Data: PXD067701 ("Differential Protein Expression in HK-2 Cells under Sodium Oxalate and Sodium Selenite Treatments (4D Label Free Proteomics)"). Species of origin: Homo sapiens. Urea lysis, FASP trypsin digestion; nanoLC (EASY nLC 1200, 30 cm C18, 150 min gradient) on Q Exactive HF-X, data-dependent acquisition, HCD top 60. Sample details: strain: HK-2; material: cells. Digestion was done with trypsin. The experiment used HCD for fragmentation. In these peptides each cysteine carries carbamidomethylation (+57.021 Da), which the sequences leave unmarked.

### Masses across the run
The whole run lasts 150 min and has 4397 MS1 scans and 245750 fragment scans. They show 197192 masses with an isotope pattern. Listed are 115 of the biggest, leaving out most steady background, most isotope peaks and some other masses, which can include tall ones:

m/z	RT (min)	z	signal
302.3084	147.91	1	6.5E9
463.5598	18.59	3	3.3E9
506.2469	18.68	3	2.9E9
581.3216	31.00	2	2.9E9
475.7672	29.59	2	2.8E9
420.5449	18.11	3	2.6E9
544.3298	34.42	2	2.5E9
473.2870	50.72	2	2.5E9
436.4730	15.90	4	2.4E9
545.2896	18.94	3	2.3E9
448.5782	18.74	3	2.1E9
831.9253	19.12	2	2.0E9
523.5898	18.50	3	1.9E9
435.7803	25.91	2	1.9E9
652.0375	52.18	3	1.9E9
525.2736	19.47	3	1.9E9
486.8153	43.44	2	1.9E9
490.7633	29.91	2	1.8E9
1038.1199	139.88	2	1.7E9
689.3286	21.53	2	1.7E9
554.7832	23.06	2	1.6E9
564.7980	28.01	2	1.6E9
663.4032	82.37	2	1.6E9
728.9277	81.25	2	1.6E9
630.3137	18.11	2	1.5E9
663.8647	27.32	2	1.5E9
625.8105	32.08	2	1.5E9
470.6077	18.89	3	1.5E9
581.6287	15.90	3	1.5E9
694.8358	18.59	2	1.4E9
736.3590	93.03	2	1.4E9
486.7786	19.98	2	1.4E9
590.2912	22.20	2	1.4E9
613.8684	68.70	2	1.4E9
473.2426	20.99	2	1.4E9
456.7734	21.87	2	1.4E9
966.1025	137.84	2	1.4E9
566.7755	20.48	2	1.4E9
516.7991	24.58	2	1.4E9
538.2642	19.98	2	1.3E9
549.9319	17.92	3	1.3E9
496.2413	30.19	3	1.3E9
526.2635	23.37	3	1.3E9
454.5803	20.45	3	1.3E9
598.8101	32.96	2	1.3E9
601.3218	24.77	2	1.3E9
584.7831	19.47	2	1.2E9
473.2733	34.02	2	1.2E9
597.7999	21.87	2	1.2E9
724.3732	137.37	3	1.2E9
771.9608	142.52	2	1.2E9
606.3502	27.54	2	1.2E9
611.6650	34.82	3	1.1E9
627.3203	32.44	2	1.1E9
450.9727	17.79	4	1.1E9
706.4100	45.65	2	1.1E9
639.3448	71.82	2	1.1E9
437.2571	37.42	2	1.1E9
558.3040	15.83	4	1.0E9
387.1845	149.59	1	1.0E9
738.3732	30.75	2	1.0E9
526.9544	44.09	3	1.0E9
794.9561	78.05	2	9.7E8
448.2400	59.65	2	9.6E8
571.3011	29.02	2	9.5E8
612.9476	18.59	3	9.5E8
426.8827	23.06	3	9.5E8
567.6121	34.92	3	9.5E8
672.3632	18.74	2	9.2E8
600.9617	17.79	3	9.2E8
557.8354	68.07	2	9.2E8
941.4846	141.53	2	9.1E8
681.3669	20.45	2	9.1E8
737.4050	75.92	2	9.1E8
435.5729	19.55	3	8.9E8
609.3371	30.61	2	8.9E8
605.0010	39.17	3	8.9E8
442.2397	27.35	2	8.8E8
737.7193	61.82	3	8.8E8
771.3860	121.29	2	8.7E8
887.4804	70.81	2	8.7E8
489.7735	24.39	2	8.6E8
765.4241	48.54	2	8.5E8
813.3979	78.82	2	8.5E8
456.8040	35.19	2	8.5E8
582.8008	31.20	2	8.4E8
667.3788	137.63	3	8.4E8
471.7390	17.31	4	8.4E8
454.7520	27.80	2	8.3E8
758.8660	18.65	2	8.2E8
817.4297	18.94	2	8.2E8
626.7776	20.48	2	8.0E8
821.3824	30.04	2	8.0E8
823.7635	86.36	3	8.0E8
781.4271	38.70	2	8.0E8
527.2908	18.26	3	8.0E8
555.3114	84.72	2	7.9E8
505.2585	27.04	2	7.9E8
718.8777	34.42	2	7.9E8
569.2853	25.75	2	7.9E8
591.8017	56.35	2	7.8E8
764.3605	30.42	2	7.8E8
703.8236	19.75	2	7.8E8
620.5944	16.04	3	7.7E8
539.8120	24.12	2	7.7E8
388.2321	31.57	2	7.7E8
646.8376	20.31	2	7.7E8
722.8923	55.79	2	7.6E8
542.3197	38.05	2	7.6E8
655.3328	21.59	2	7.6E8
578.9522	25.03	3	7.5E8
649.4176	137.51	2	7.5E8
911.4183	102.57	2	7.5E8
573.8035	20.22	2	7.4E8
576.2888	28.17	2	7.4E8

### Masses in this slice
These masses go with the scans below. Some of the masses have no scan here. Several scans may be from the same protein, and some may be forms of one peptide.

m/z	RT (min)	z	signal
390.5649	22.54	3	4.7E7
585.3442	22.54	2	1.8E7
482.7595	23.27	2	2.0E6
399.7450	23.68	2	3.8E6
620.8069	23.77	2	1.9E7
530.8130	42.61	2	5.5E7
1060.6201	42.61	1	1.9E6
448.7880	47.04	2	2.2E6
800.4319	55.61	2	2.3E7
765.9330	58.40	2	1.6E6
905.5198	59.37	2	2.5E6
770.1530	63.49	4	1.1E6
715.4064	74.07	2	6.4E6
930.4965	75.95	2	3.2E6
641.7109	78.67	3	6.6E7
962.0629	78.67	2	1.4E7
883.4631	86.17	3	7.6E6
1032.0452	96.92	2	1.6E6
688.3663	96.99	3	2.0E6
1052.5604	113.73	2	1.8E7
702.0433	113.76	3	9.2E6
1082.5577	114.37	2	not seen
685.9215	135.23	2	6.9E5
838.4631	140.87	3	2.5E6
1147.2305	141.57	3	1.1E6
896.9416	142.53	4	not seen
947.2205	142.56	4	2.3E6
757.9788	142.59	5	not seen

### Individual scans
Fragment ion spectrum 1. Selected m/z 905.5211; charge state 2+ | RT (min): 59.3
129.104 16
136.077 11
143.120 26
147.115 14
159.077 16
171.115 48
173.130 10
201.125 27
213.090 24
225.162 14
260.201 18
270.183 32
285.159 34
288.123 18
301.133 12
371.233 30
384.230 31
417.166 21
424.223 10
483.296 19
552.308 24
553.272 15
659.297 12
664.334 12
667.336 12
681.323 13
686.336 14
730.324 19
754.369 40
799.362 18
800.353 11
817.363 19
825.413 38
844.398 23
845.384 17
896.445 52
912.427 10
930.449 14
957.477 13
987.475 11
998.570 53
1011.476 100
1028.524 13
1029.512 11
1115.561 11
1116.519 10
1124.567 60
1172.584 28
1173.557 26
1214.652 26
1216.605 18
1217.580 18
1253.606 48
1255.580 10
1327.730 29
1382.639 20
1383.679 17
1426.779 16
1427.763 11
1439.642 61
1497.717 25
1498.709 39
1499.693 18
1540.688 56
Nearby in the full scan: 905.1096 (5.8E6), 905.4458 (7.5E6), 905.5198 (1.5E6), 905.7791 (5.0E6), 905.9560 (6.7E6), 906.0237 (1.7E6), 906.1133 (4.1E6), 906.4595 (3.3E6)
Fragment annotation:
- y8, 998.57
- y10, 1214.65
- y11, 1327.73
- y12, 1426.78
- b3, 285.16
- b4, 384.23
- b5, 483.30
- a2, 129.10
Leading candidate: GVQVVITDPEKLDQIR (prob. 45%)

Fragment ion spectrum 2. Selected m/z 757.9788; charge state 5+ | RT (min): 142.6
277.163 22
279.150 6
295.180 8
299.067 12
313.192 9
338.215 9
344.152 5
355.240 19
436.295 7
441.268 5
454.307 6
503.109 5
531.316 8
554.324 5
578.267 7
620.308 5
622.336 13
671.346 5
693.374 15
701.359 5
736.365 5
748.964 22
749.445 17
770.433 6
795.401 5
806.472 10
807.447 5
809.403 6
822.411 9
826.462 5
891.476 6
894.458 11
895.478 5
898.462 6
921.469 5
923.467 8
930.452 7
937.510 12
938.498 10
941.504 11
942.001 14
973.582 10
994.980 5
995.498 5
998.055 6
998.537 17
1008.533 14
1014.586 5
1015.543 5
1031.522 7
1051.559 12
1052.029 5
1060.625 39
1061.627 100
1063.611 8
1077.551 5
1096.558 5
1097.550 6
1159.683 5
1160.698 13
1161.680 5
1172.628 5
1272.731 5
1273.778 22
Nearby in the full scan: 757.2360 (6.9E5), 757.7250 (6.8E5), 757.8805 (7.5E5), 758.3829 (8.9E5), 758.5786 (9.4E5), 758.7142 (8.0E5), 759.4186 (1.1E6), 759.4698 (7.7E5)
Fragment annotation:
- y4, 554.32
- y11(2+), 671.35
- y13(2+), 809.40
- y15(2+), 894.46
- b6, 620.31
Leading candidate: FQSSAVMALQEACEAYLVGLFEDTNLCAIHAK(+43.01)R (prob. 30%)

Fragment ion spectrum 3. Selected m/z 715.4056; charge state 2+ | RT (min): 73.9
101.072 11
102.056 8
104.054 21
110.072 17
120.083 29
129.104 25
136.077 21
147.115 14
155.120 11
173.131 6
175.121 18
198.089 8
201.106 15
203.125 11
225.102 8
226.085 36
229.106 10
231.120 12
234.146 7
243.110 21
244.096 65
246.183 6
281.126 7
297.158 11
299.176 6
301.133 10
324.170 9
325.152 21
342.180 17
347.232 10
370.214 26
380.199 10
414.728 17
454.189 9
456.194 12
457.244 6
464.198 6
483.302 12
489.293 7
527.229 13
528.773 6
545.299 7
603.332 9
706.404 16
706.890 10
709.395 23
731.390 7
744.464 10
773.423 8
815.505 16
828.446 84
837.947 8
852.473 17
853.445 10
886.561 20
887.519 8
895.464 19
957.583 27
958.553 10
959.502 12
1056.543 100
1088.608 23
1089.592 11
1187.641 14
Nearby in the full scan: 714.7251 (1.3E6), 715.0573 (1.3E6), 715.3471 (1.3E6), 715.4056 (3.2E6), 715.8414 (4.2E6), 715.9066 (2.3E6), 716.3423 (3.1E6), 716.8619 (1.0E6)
Fragment annotation:
- y1, 147.12
- y2, 246.18
- y7, 744.46
- y8, 815.51
- y10, 957.58
- y11, 1088.61
- b2, 243.11
- b3, 342.18
- y1-H2O, 129.10
- b2-H2O, 225.10
- b2-NH3, 226.09
- b3-H2O, 324.17
- b3-NH3, 325.15
- b4-NH3, 456.19
- b5-NH3, 527.23
- a1, 101.07
- parent-H2O(2+), 706.40
- parent-NH3(2+), 706.89
- int IAN, 299.18
- M immonium, 104.05
Leading candidate: QNVMAAASIANIVK (prob. 99%)

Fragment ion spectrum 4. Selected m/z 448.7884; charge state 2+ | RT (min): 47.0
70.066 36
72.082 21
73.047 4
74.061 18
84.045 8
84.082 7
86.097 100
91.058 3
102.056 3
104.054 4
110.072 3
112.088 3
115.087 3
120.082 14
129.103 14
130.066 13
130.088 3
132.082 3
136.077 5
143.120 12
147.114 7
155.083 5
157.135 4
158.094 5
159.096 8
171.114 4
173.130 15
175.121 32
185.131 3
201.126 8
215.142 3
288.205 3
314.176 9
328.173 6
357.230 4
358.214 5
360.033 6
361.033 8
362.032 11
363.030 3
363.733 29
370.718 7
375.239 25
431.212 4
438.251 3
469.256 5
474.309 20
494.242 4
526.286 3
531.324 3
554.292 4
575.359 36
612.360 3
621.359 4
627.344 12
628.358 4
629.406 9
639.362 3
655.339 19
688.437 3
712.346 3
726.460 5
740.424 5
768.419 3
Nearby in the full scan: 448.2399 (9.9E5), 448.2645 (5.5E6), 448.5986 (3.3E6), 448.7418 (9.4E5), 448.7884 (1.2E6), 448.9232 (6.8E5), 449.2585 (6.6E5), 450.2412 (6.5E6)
Fragment annotation: none made
Leading candidate: no peptide assigned

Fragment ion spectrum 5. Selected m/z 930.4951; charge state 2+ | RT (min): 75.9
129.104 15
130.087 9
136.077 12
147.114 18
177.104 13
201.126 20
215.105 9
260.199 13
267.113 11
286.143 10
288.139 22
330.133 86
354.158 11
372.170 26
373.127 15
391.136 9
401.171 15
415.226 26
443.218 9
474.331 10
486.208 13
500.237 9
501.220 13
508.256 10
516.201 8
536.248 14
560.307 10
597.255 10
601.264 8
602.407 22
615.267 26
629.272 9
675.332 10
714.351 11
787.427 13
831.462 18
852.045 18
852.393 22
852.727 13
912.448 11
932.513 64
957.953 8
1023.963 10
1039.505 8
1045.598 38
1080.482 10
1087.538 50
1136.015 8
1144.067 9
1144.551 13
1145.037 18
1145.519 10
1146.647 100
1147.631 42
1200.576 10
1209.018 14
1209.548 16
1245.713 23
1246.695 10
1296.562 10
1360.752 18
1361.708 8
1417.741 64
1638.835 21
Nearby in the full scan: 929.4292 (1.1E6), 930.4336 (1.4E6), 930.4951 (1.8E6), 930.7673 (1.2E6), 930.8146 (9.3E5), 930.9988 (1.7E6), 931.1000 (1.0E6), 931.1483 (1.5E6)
Fragment annotation:
- y1, 147.11
- y2, 260.20
- y4, 474.33
- y8, 831.46
- y9, 932.51
- y10, 1045.60
- y11, 1146.65
- y12, 1245.71
- y13, 1360.75
- b2, 215.11
- b3, 330.13
- b4, 443.22
- b5, 500.24
- b6, 615.27
- y1-H2O, 129.10
- y1-NH3, 130.09
- b6-H2O, 597.26
- int VT, 201.13
- int DIG, 286.14
- int DDIG, 401.17
Leading candidate: VDDIGDVTITNDGATILK (prob. 99%)

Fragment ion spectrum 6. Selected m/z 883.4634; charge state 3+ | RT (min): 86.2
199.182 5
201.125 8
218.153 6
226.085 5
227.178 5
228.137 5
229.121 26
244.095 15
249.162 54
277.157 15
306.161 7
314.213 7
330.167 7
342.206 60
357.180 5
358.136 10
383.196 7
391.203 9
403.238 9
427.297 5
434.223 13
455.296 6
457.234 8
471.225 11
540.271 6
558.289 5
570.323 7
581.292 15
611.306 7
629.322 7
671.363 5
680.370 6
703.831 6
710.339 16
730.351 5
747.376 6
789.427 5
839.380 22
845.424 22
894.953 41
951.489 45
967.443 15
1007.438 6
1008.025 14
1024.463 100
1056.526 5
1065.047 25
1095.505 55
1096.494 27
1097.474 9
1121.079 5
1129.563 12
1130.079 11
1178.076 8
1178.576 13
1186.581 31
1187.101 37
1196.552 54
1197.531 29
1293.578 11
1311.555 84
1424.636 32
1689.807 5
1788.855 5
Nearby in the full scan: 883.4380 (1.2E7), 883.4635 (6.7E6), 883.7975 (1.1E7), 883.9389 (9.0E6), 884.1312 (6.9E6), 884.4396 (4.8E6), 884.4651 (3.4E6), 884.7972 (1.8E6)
Fragment annotation:
- y2, 218.15
- y7, 789.43
- y15, 1689.81
- y15(2+), 845.42
- y16, 1788.86
- y16(2+), 894.95
- y17(2+), 951.49
- y18(2+), 1008.03
- y19(2+), 1065.05
- y20(2+), 1129.56
- y21(2+), 1186.58
- b2, 277.16
- b3, 391.20
- b6, 747.38
- y2-NH3, 201.13
- y12-H2O(2+), 671.36
- y20-NH3(2+), 1121.08
- y21-NH3(2+), 1178.08
- b6-NH3, 730.35
- b9-NH3, 1056.53
- a2, 249.16
- int NEN, 358.14
- y21-NH3(2+) M+1, 1178.58
Leading candidate: YINENLIVNTDELGRDCLINAAK (prob. 90%)

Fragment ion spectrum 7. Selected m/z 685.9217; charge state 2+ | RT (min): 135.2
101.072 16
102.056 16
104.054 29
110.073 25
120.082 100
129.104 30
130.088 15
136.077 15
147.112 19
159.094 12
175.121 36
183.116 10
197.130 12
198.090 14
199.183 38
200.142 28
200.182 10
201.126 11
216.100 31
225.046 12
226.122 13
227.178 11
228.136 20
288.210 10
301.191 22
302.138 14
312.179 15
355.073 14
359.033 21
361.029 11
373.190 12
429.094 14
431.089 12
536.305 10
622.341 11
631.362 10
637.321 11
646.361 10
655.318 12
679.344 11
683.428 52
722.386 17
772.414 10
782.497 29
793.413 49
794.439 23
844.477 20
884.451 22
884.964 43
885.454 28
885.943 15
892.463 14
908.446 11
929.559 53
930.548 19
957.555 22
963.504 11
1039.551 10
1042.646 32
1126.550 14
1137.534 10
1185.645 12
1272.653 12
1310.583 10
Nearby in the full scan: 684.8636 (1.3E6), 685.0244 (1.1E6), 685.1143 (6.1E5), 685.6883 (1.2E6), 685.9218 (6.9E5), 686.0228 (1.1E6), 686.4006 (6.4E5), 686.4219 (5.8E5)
Fragment annotation:
- y1, 175.12
- y6, 683.43
- y7, 782.50
- y8, 929.56
- y9, 1042.65
- b3, 216.10
- b3-H2O, 198.09
- F immonium, 120.08
Leading candidate: ASGLLFVPNILAR (prob. 90%)

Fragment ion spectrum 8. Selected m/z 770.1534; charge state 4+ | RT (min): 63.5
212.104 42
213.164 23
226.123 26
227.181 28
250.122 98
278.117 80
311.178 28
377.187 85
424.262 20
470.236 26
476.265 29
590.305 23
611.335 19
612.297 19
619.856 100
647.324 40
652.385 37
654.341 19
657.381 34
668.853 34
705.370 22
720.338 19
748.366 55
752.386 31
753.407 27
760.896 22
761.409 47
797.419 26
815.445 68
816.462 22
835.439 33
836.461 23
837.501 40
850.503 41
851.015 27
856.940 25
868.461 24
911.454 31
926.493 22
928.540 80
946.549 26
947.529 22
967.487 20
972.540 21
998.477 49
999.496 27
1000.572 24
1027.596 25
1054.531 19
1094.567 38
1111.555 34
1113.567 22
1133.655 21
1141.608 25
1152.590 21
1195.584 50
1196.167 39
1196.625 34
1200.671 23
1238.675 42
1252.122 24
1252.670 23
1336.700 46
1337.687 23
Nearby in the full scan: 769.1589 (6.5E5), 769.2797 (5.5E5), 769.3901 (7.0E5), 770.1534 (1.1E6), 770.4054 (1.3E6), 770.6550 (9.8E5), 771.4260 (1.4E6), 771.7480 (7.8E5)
Fragment annotation:
- y6, 590.31
- y7, 647.32
- y8, 748.37
- y10, 998.48
- y11, 1111.56
- y17(2+), 856.94
- y22(2+), 1094.57
- y24(2+), 1195.58
- y25(2+), 1252.12
- b2, 278.12
- b3, 377.19
- b4, 476.27
- b26(2+), 1336.70
- a2, 250.12
- int GPA, 226.12
Leading candidate: NYVVVLSDGPALHPAHAPQISYTGPSSSGR (prob. 90%)

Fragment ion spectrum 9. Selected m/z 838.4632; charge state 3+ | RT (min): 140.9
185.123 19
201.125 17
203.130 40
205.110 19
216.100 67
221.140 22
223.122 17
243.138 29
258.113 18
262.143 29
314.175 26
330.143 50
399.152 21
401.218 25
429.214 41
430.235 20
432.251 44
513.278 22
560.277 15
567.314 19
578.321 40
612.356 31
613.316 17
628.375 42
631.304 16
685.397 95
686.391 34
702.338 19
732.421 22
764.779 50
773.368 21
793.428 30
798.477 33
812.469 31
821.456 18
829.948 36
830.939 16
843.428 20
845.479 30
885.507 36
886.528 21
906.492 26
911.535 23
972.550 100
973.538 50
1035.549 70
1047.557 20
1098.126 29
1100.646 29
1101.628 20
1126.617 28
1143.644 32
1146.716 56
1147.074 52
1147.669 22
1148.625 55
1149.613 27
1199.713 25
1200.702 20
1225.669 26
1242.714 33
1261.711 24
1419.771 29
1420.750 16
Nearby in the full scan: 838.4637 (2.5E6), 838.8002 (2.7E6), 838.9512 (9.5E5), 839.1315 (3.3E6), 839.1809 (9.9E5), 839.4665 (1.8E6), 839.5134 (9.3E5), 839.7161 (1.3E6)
Fragment annotation:
- y2, 262.14
- y4, 432.25
- y6, 628.38
- y7, 685.40
- y8, 798.48
- y9, 885.51
- y10, 972.55
- y11, 1143.64
- y12, 1242.71
- b2, 216.10
- b3, 330.14
- b4, 429.21
- b6, 631.30
- b7, 702.34
- b8, 773.37
- b23(2+), 1126.62
- y12-NH3, 1225.67
- b18-NH3(2+), 906.49
- a4, 401.22
Leading candidate: SQNVMAAASIANIVK(+43.01)SSLGPVGLDK (prob. 90%)

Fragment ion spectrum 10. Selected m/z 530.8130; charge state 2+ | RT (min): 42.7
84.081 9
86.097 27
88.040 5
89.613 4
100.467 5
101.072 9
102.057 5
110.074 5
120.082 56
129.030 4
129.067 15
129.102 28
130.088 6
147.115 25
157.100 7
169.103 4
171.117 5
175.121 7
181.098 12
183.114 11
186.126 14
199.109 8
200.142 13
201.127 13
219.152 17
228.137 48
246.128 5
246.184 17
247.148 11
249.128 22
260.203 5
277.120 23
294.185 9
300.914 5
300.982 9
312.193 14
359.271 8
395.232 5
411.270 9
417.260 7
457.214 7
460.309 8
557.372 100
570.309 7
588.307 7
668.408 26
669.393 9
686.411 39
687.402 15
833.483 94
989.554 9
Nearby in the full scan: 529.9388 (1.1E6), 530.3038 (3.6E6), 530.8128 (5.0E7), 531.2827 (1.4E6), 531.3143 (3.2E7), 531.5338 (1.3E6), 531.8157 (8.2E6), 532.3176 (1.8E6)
Fragment annotation:
- y1, 147.12
- y2, 246.18
- y3, 359.27
- y5, 557.37
- y6, 686.41
- y7, 833.48
- b2, 129.07
- b3, 228.14
- y1-H2O, 129.10
- y1-NH3, 130.09
- y6-H2O, 668.41
- y6-NH3, 669.39
- a2, 101.07
- a3, 200.14
- int GV, 157.10
- int PT-H2O, 181.10
- int PT, 199.11
- int VF-CO, 219.15
- int VF, 247.15
- int FE-CO, 249.13
- int FE, 277.12
- int PTI-H2O, 294.19
- int PTI, 312.19
- K-NH3 immonium, 84.08
- L/I immonium, 86.10
- E immonium, 102.06
- F immonium, 120.08
Leading candidate: AGVFEPTIVK (prob. 99%)

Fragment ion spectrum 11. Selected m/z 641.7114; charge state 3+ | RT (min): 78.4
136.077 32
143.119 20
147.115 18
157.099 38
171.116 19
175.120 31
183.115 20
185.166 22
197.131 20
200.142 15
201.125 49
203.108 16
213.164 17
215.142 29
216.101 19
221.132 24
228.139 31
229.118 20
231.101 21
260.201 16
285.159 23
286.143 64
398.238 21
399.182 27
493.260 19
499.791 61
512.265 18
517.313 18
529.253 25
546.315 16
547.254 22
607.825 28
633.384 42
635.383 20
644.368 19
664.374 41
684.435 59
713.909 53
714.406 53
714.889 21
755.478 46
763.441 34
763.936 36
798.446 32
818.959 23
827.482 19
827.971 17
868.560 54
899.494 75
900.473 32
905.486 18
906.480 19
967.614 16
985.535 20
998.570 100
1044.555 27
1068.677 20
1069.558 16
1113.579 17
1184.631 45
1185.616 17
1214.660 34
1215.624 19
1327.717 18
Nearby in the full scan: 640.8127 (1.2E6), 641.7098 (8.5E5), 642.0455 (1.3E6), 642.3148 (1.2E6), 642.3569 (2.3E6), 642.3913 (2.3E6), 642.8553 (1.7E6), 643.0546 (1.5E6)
Fragment annotation:
- y1, 175.12
- y5, 644.37
- y8, 998.57
- y8(2+), 499.79
- y9, 1113.58
- y10, 1214.66
- y10(2+), 607.83
- y11, 1327.72
- y11(2+), 664.37
- y12(2+), 713.91
- y13(2+), 763.44
- y14(2+), 827.48
- b2, 171.12
- b4, 398.24
- y14-NH3(2+), 818.96
- a2, 143.12
- int GVQ, 285.16
- y12(2+) M+1, 714.41
- y13(2+) M+1, 763.94
Leading candidate: LGVQVVITDPEKLDQIR (prob. 99%)
Further peaks fit a co-eluting peptide: VGEVTYVELFK, charge 2, m/z 642.36; its peaks: y1 147.12, b2 157.10, b3 286.14, y5 635.38, y6 798.45, y7 899.49, y10 1184.63

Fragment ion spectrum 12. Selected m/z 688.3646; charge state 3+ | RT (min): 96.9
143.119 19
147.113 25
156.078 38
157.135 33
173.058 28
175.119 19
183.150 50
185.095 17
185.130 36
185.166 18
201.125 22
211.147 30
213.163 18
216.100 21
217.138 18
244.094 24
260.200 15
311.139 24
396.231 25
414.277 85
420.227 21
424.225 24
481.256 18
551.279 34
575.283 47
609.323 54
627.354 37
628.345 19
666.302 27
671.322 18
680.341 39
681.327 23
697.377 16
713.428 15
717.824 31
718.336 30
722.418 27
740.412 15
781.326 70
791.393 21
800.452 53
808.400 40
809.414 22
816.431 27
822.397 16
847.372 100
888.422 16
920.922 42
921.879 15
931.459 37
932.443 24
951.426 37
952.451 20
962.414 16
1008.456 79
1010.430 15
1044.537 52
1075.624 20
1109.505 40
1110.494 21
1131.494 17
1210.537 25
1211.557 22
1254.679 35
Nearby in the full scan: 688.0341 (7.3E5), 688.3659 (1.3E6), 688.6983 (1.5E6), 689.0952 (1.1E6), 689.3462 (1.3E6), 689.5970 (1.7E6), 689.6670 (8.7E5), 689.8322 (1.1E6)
Fragment annotation:
- y1, 147.11
- y2, 260.20
- y3, 420.23
- y4, 551.28
- y5, 666.30
- y6, 781.33
- y8, 951.43
- y9, 1008.46
- y10, 1109.51
- y11, 1210.54
- b2, 185.13
- b7, 627.35
- y15-H2O(2+), 816.43
- y18-NH3(2+), 931.46
- b5-H2O, 396.23
- b7-H2O, 609.32
- b8-H2O, 722.42
- a2, 157.14
- int TGG, 216.10
Leading candidate: LATGANVILTTGGIDDMCLK (prob. 99%)

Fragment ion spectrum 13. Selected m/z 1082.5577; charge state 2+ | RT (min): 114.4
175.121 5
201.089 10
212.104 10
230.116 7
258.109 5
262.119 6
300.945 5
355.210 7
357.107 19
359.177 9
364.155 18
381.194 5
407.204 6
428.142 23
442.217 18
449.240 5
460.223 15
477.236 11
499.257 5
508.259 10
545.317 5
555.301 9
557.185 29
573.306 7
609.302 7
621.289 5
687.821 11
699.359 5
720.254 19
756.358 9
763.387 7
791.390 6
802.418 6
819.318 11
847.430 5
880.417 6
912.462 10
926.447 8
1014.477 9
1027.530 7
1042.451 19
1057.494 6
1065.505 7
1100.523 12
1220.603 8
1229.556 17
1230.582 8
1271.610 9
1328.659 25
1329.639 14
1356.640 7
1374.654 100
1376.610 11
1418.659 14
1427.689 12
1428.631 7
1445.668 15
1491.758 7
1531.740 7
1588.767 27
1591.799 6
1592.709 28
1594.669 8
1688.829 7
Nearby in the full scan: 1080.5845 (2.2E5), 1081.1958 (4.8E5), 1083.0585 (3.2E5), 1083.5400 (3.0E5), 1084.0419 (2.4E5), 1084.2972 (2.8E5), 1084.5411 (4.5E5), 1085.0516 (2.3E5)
Fragment annotation:
- y3, 355.21
- y6, 699.36
- y9, 1027.53
- y11, 1271.61
- y12, 1418.66
- y13, 1531.74
- y14, 1588.77
- b2, 201.09
- b3, 364.16
- b4, 477.24
- b11-H2O, 1220.60
- a4, 449.24
Leading candidate: EAYLVGLFEDTNLCAIHAK (prob. 99%)

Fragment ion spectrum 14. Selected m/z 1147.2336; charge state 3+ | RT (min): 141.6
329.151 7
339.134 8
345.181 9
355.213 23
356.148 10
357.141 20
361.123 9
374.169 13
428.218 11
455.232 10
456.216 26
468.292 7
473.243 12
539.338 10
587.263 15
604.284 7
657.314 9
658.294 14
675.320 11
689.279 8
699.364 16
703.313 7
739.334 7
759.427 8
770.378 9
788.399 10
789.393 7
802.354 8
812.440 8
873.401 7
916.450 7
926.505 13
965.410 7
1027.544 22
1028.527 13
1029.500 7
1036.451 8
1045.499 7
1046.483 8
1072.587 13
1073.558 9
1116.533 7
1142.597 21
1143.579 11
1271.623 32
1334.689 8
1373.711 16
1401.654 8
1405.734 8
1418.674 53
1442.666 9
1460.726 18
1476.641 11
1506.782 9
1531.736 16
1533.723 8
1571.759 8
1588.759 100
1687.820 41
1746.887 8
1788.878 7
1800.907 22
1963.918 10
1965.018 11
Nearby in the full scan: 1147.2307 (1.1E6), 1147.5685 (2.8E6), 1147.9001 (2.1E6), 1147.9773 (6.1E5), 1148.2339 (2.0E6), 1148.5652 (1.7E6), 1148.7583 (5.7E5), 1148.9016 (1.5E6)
Compared with scan 13, this peptide measures about 1275.58 Da heavier. Shared peaks include that scan's y3, y6, y9, y11, y12, y13 and y14. Moved by the same mass: scan 13's b2 to 1476.64 (b14 here).
Fragment annotation:
- y3, 355.21
- y4, 468.29
- y5, 539.34
- y6, 699.36
- y7, 812.44
- y8, 926.51
- y9, 1027.54
- y11, 1271.62
- y12, 1418.67
- y13, 1531.74
- y14, 1588.76
- y15, 1687.82
- y16, 1800.91
- y27(2+), 1533.72
- b4, 374.17
- b5, 473.24
- b6, 604.28
- b7, 675.32
- b8, 788.40
- b9, 916.45
- b10, 1045.50
- b11, 1116.53
- b14, 1476.64
- y12-NH3, 1401.65
- y14-NH3, 1571.76
- b4-NH3, 357.14
- b5-H2O, 455.23
- b5-NH3, 456.22
- b7-H2O, 657.31
- b7-NH3, 658.29
- b8-H2O, 770.38
Leading candidate: QSSAVMALQEACEAYLVGLFEDTNLCAIHAK (prob. 99%)

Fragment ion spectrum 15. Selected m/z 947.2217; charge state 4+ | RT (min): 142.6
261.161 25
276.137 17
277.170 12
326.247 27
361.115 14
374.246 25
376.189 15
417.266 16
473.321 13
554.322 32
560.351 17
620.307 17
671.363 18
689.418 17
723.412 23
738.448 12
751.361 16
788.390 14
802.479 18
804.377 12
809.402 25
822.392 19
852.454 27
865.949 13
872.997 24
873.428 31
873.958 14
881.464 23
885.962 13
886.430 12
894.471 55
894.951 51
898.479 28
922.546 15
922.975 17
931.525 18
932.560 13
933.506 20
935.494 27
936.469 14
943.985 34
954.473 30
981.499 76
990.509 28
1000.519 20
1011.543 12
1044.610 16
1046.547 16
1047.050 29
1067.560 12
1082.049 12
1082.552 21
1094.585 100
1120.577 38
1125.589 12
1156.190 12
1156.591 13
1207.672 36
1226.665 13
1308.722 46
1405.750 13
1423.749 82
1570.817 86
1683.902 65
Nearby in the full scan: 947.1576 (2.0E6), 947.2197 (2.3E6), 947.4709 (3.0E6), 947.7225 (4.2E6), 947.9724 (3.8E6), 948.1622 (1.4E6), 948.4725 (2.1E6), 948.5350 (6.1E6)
Fragment annotation:
- y3, 417.27
- y4, 554.32
- y6, 738.45
- y7, 898.48
- y8, 1011.54
- y9, 1125.59
- y10, 1226.67
- y13(2+), 809.40
- y14(2+), 865.95
- y15(2+), 894.47
- y16(2+), 943.99
- y17(2+), 1000.52
- y18(2+), 1082.05
- y20(3+), 788.39
- b2, 276.14
- b6, 620.31
- b7, 751.36
- b8, 822.39
- y7-NH3, 881.46
- y16-NH3(2+), 935.49
- b8-H2O, 804.38
- y18(2+) M+1, 1082.55
Leading candidate: FQSSAVMALQEACEAYLVGLFEDTNLCAIHAK(+43.01)R (prob. 35%)

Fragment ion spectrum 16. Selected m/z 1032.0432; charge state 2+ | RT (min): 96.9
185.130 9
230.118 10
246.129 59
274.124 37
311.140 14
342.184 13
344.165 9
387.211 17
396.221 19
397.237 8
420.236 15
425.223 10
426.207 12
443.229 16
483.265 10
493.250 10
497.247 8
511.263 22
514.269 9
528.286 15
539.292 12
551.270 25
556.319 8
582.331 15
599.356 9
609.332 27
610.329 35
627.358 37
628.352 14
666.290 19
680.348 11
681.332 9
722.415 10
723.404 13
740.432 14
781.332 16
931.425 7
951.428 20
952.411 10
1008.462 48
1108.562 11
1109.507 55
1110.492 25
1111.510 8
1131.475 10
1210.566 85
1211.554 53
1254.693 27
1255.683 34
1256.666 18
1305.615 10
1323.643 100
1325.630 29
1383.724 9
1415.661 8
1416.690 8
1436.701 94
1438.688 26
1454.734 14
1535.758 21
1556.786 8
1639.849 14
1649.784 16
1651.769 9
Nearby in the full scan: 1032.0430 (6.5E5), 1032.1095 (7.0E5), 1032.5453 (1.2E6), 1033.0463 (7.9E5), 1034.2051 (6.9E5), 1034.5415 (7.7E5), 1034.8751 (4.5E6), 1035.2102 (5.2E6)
The same neutral mass as scan 12, at another charge and at about the same time. Recurring here: scan 12's b7, y3, y4, y5, y6, y8, y9 and y10.
Fragment annotation:
- y3, 420.24
- y4, 551.27
- y5, 666.29
- y6, 781.33
- y8, 951.43
- y9, 1008.46
- y10, 1109.51
- y11, 1210.57
- y12, 1323.64
- y13, 1436.70
- y14, 1535.76
- b2, 185.13
- b6, 528.29
- b7, 627.36
- b8, 740.43
- y12-H2O, 1305.62
- b5-H2O, 396.22
- b6-NH3, 511.26
- b7-H2O, 609.33
- b7-NH3, 610.33
- b8-H2O, 722.42
- b8-NH3, 723.40
- a7, 599.36
- int ATG, 230.12
- int CL-CO, 246.13
- int CL, 274.12
Leading candidate: LATGANVILTTGGIDDMCLK (prob. 99%)

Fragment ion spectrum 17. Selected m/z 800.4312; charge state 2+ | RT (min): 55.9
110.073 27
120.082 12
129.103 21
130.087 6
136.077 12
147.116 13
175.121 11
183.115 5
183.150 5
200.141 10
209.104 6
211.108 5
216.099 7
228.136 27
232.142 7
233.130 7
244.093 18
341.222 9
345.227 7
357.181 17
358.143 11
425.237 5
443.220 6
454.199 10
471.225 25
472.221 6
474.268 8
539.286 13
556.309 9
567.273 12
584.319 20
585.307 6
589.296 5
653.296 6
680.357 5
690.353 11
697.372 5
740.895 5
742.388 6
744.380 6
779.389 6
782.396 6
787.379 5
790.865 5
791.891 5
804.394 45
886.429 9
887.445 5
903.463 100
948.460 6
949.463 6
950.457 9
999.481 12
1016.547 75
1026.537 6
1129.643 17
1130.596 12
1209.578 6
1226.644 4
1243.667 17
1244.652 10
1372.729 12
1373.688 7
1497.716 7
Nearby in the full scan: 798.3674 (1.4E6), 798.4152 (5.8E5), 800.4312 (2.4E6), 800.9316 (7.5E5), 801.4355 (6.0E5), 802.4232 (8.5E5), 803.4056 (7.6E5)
Fragment annotation:
- y1, 175.12
- y2, 232.14
- y3, 345.23
- y4, 474.27
- y5, 589.30
- y6, 690.35
- y7, 804.39
- y8, 903.46
- y9, 1016.55
- y10, 1129.64
- y11, 1243.67
- y12, 1372.73
- b2, 228.14
- b3, 357.18
- b4, 471.23
- b5, 584.32
- y7-NH3, 787.38
- y8-NH3, 886.43
- y10-H2O(2+), 556.31
- y11-NH3, 1226.64
- b2-NH3, 211.11
- b4-NH3, 454.20
- b6-NH3, 680.36
- a2, 200.14
- int NT, 216.10
- int NE, 244.09
- int NLI, 341.22
- int NEN, 358.14
Leading candidate: INENLIVNTDELGR (prob. 99%)

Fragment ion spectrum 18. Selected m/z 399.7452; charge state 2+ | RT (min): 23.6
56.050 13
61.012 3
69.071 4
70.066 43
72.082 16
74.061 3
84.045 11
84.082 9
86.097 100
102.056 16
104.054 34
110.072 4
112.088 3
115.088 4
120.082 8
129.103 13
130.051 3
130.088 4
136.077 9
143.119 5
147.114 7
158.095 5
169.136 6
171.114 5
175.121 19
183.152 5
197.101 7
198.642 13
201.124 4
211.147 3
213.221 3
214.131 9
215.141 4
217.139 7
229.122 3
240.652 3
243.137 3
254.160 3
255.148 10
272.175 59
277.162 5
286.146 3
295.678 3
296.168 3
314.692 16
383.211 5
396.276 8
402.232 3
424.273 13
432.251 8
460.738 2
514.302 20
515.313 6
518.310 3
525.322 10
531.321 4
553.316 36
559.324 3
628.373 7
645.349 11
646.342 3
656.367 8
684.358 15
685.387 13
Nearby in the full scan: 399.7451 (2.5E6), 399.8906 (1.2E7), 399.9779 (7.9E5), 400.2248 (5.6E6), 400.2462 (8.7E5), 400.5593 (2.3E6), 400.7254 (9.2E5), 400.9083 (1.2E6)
Compared with scan 9, the neutral mass is about 1714.89 Da lighter. Recurring here: that scan's y4, y6 and y7.
Fragment annotation:
- y1, 147.11
- y4, 432.25
- y5, 531.32
- y6, 628.37
- y6(2+), 314.69
- y7, 685.39
- b2, 171.11
- y1-H2O, 129.10
- y1-NH3, 130.09
- a2, 143.12
- P immonium, 70.07
- V immonium, 72.08
- K-NH3 immonium, 84.08
- L/I immonium, 86.10
Leading candidate: LGPVGLDK (prob. 80%)

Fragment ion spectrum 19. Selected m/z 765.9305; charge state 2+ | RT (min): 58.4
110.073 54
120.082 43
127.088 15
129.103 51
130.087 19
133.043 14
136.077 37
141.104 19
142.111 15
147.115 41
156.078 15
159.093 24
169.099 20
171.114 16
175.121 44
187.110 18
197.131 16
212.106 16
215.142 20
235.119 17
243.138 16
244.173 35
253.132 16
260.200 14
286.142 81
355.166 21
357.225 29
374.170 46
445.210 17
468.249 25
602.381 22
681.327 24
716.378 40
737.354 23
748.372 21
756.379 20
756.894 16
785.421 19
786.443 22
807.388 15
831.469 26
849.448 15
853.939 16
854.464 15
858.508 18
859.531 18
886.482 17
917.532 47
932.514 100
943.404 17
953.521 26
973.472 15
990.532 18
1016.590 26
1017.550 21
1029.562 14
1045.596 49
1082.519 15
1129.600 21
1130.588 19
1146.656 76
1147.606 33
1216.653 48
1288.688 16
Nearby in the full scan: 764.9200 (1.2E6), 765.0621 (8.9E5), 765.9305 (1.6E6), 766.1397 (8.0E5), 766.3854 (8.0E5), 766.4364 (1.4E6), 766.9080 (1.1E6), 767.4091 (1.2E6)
Compared with scan 5, the neutral mass is about 329.13 Da lighter. Shared peaks include that scan's y1, y2, y8, y9, y10 and y11. Shifted by that mass: scan 5's b6 to 286.14 (b3 here).
Fragment annotation:
- y1, 147.12
- y2, 260.20
- y6, 602.38
- y8, 831.47
- y9, 932.51
- y10, 1045.60
- y11, 1146.66
- b2, 171.11
- b3, 286.14
- y1-H2O, 129.10
- y1-NH3, 130.09
- y11-NH3, 1129.60
- b5-H2O, 468.25
Leading candidate: IGDVTITNDGATILK (prob. 99%)

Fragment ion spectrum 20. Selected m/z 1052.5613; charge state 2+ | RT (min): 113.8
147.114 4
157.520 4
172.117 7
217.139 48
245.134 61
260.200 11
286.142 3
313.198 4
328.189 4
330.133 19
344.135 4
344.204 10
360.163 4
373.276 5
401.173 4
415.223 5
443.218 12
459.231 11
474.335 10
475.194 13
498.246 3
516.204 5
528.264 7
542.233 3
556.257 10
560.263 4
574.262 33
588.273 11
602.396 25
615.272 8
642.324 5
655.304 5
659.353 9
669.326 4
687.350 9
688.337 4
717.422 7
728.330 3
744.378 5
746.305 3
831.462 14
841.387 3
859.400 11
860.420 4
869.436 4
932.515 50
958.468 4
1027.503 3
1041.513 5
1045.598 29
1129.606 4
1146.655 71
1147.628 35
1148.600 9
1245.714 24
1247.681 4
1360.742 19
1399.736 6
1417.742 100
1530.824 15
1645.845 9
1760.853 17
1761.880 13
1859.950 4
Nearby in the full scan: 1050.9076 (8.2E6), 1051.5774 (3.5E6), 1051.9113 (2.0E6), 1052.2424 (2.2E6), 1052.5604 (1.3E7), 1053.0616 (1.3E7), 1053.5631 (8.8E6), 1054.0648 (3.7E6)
Compared with scan 5, the neutral mass is about 244.13 Da heavier. Recurring here: scan 5's y2, y4, y8, y9, y10, y11, y12 and y13. Moved by the same mass: that scan's b2 to 459.23 (b4 here), b3 to 574.26 (b5 here), b4 to 687.35 (b6 here), b5 to 744.38 (b7 here), b6 to 859.40 (b8 here).
Fragment annotation:
- y1, 147.11
- y2, 260.20
- y4, 474.34
- y6, 602.40
- y7, 717.42
- y8, 831.46
- y9, 932.52
- y10, 1045.60
- y11, 1146.66
- y12, 1245.71
- y13, 1360.74
- y14, 1417.74
- y15, 1530.82
- y18, 1859.95
- b2, 245.13
- b3, 344.20
- b4, 459.23
- b5, 574.26
- b6, 687.35
- b7, 744.38
- b8, 859.40
- b9, 958.47
- y11-NH3, 1129.61
- y14-H2O, 1399.74
- b5-H2O, 556.26
- b6-H2O, 669.33
- b8-H2O, 841.39
- b10-H2O, 1041.51
- a2, 217.14
- a6, 659.35
- int DIG, 286.14
- int LVD, 328.19
- int VDD, 330.13
- int DDIG, 401.17
- int LVDD, 443.22
Leading candidate: MLVDDIGDVTITNDGATILK (prob. 99%)

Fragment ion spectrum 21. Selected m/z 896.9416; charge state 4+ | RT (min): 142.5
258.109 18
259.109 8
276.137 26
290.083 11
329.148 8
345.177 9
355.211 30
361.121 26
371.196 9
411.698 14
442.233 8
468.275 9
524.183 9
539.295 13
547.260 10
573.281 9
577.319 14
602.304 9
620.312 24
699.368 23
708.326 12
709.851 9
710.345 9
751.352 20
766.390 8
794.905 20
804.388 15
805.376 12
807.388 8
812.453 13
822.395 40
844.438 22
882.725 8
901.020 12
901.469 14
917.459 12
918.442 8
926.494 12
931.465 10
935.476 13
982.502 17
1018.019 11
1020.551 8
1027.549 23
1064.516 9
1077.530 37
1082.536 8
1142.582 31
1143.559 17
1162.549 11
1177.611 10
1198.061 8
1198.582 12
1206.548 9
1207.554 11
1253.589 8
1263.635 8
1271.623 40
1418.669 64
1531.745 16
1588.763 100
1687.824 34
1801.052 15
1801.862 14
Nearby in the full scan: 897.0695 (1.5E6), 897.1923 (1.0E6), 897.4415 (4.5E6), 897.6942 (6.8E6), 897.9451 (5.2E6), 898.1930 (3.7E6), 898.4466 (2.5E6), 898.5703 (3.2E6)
Fragment annotation:
- y3, 355.21
- y6, 699.37
- y7, 812.45
- y8, 926.49
- y9, 1027.55
- y10, 1142.58
- y11, 1271.62
- y12, 1418.67
- y12(2+), 709.85
- y13, 1531.75
- y13(2+), 766.39
- y14, 1588.76
- y14(2+), 794.91
- y15, 1687.82
- y15(2+), 844.44
- y17(2+), 982.50
- y18(2+), 1018.02
- y19(2+), 1082.54
- y20(2+), 1162.55
- y21(2+), 1198.06
- y22(2+), 1253.59
- b2, 276.14
- b6, 620.31
- b2-NH3, 259.11
- b6-H2O, 602.30
- int CE, 290.08
- int SSAV, 345.18
- int ACE, 361.12
- int CEAY, 524.18
Leading candidate: FQSSAVM(+15.99)ALQE(-18.01)ACEAYLVGLFEDTNLCAIHAK (prob. 40%); alternatively FQS(-18.01)SAVM(+15.99)ALQEACEAYLVGLFEDTNLCAIHAK (prob. 20%); alternatively FQSS(-18.01)AVM(+15.99)ALQEACEAYLVGLFEDTNLCAIHAK (prob. 20%); alternatively FQSSAVM(+15.99)ALQEACE(-18.01)AYLVGLFEDTNLCAIHAK (prob. 5%)
The peaks do not settle the modification site.

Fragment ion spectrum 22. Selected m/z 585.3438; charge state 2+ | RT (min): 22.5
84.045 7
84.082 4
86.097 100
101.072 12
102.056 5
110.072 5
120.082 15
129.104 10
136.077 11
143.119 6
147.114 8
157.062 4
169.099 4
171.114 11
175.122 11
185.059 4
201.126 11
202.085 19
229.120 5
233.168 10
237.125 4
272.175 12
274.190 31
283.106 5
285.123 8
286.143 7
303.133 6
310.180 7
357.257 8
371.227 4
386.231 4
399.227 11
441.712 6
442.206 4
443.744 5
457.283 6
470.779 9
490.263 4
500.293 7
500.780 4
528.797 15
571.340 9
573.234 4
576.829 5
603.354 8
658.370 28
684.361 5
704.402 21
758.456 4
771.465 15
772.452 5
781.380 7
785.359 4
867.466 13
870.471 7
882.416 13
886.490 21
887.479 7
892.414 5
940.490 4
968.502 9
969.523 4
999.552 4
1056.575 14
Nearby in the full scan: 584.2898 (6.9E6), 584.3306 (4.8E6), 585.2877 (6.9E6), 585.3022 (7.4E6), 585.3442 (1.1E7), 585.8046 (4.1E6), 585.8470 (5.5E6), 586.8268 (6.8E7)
Fragment annotation:
- y1, 175.12
- y2, 272.18
- y4, 457.28
- y5, 571.34
- y6, 658.37
- y7, 771.47
- y7(2+), 386.23
- y8, 886.49
- y8(2+), 443.74
- y9, 999.55
- y9(2+), 500.29
- y10, 1056.58
- y10(2+), 528.80
- b2, 171.11
- b4, 399.23
- a2, 143.12
- parent-NH3(2+), 576.83
- int LS, 201.13
- int SN, 202.09
- int LD, 229.12
- int GLD, 286.14
- K-NH3 immonium, 84.08
- L/I immonium, 86.10
Leading candidate: IGLDLSNGKPR (prob. 99%)

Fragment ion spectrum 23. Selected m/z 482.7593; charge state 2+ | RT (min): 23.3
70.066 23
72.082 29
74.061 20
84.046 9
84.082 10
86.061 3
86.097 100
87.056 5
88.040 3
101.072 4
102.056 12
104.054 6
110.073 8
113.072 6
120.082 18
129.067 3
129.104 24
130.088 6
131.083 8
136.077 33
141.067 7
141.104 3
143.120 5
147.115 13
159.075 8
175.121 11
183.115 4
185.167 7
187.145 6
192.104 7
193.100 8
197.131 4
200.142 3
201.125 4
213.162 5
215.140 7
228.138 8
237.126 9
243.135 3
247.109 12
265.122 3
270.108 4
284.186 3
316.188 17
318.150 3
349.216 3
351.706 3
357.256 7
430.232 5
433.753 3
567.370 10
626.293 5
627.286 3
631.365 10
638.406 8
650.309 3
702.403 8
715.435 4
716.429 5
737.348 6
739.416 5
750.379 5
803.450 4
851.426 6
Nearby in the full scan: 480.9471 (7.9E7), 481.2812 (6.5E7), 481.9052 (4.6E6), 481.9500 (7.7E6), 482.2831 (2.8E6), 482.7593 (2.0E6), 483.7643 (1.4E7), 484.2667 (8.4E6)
Fragment annotation:
- y1, 147.12
- y3, 357.26
- y6, 750.38
- y7, 851.43
- b2, 215.14
- y1-H2O, 129.10
- y1-NH3, 130.09
- b2-H2O, 197.13
- a2, 187.15
- P immonium, 70.07
- T immonium, 74.06
- K-NH3 immonium, 84.08
- L/I immonium, 86.10
- D immonium, 88.04
- Y immonium, 136.08
Leading candidate: ITYDDPIK (prob. 60%)

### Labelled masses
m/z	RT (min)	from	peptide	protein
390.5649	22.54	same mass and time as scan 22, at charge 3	IGLDLSNGKPR	TCP1
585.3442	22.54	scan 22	IGLDLSNGKPR	TCP1
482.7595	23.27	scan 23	ITYDDPIK (uncertain)	DDX41, if the peptide is right
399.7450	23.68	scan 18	LGPVGLDK (uncertain)	TCP1, if the peptide is right
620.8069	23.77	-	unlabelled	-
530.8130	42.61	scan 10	AGVFEPTIVK	TCP1
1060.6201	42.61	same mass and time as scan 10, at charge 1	AGVFEPTIVK	TCP1
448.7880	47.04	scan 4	unlabelled	-
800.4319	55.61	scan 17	INENLIVNTDELGR	TCP1
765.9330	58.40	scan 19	IGDVTITNDGATILK	TCP1
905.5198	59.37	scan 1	GVQVVITDPEKLDQIR (only a guess)	TCP1, if the peptide is right
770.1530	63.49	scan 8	NYVVVLSDGPALHPAHAPQISYTGPSSSGR	NCK2
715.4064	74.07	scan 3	QNVMAAASIANIVK	TCP1
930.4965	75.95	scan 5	VDDIGDVTITNDGATILK	TCP1
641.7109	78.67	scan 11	LGVQVVITDPEKLDQIR	TCP1
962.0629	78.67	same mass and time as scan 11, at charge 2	LGVQVVITDPEKLDQIR	TCP1
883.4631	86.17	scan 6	YINENLIVNTDELGRDCLINAAK	TCP1
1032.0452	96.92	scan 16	LATGANVILTTGGIDDMCLK	TCP1
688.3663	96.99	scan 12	LATGANVILTTGGIDDMCLK	TCP1
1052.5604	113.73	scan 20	MLVDDIGDVTITNDGATILK	TCP1
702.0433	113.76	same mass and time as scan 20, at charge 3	MLVDDIGDVTITNDGATILK	TCP1
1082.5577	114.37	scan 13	EAYLVGLFEDTNLCAIHAK	H3C1 (or a close relative)
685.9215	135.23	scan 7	ASGLLFVPNILAR	ENDOG
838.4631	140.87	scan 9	SQNVMAAASIANIVK(+43.01)SSLGPVGLDK	TCP1
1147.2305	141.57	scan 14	QSSAVMALQEACEAYLVGLFEDTNLCAIHAK	H3C1
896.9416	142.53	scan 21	FQSSAVM(+15.99)ALQE(-18.01)ACEAYLVGLFEDTNLCAIHAK (only a guess)	H3C1, if the peptide is right
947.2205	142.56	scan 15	FQSSAVMALQEACEAYLVGLFEDTNLCAIHAK(+43.01)R (only a guess)	H3C1, if the peptide is right
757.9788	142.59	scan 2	FQSSAVMALQEACEAYLVGLFEDTNLCAIHAK(+43.01)R (only a guess)	H3C1, if the peptide is right

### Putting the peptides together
- Scans 3, 5, 6, 9, 10, 11, 12, 16, 17, 19, 20 and 22: 11 peptides of T-complex protein 1 subunit alpha (TCP1, P17987). These scans cover residues 19-63, 131-153, 248-264, 279-298, 486-496 and 501-510 of its 556 residues. Scans 1 and 18 may belong here too.
- Scans 13 and 14: 2 peptides of Histone H3.1 (H3C1, P68431). These scans cover residues 86-116 of its 136 residues. 1 of the peptides could also come from a close relative. Scans 2, 15 and 21 may belong here too.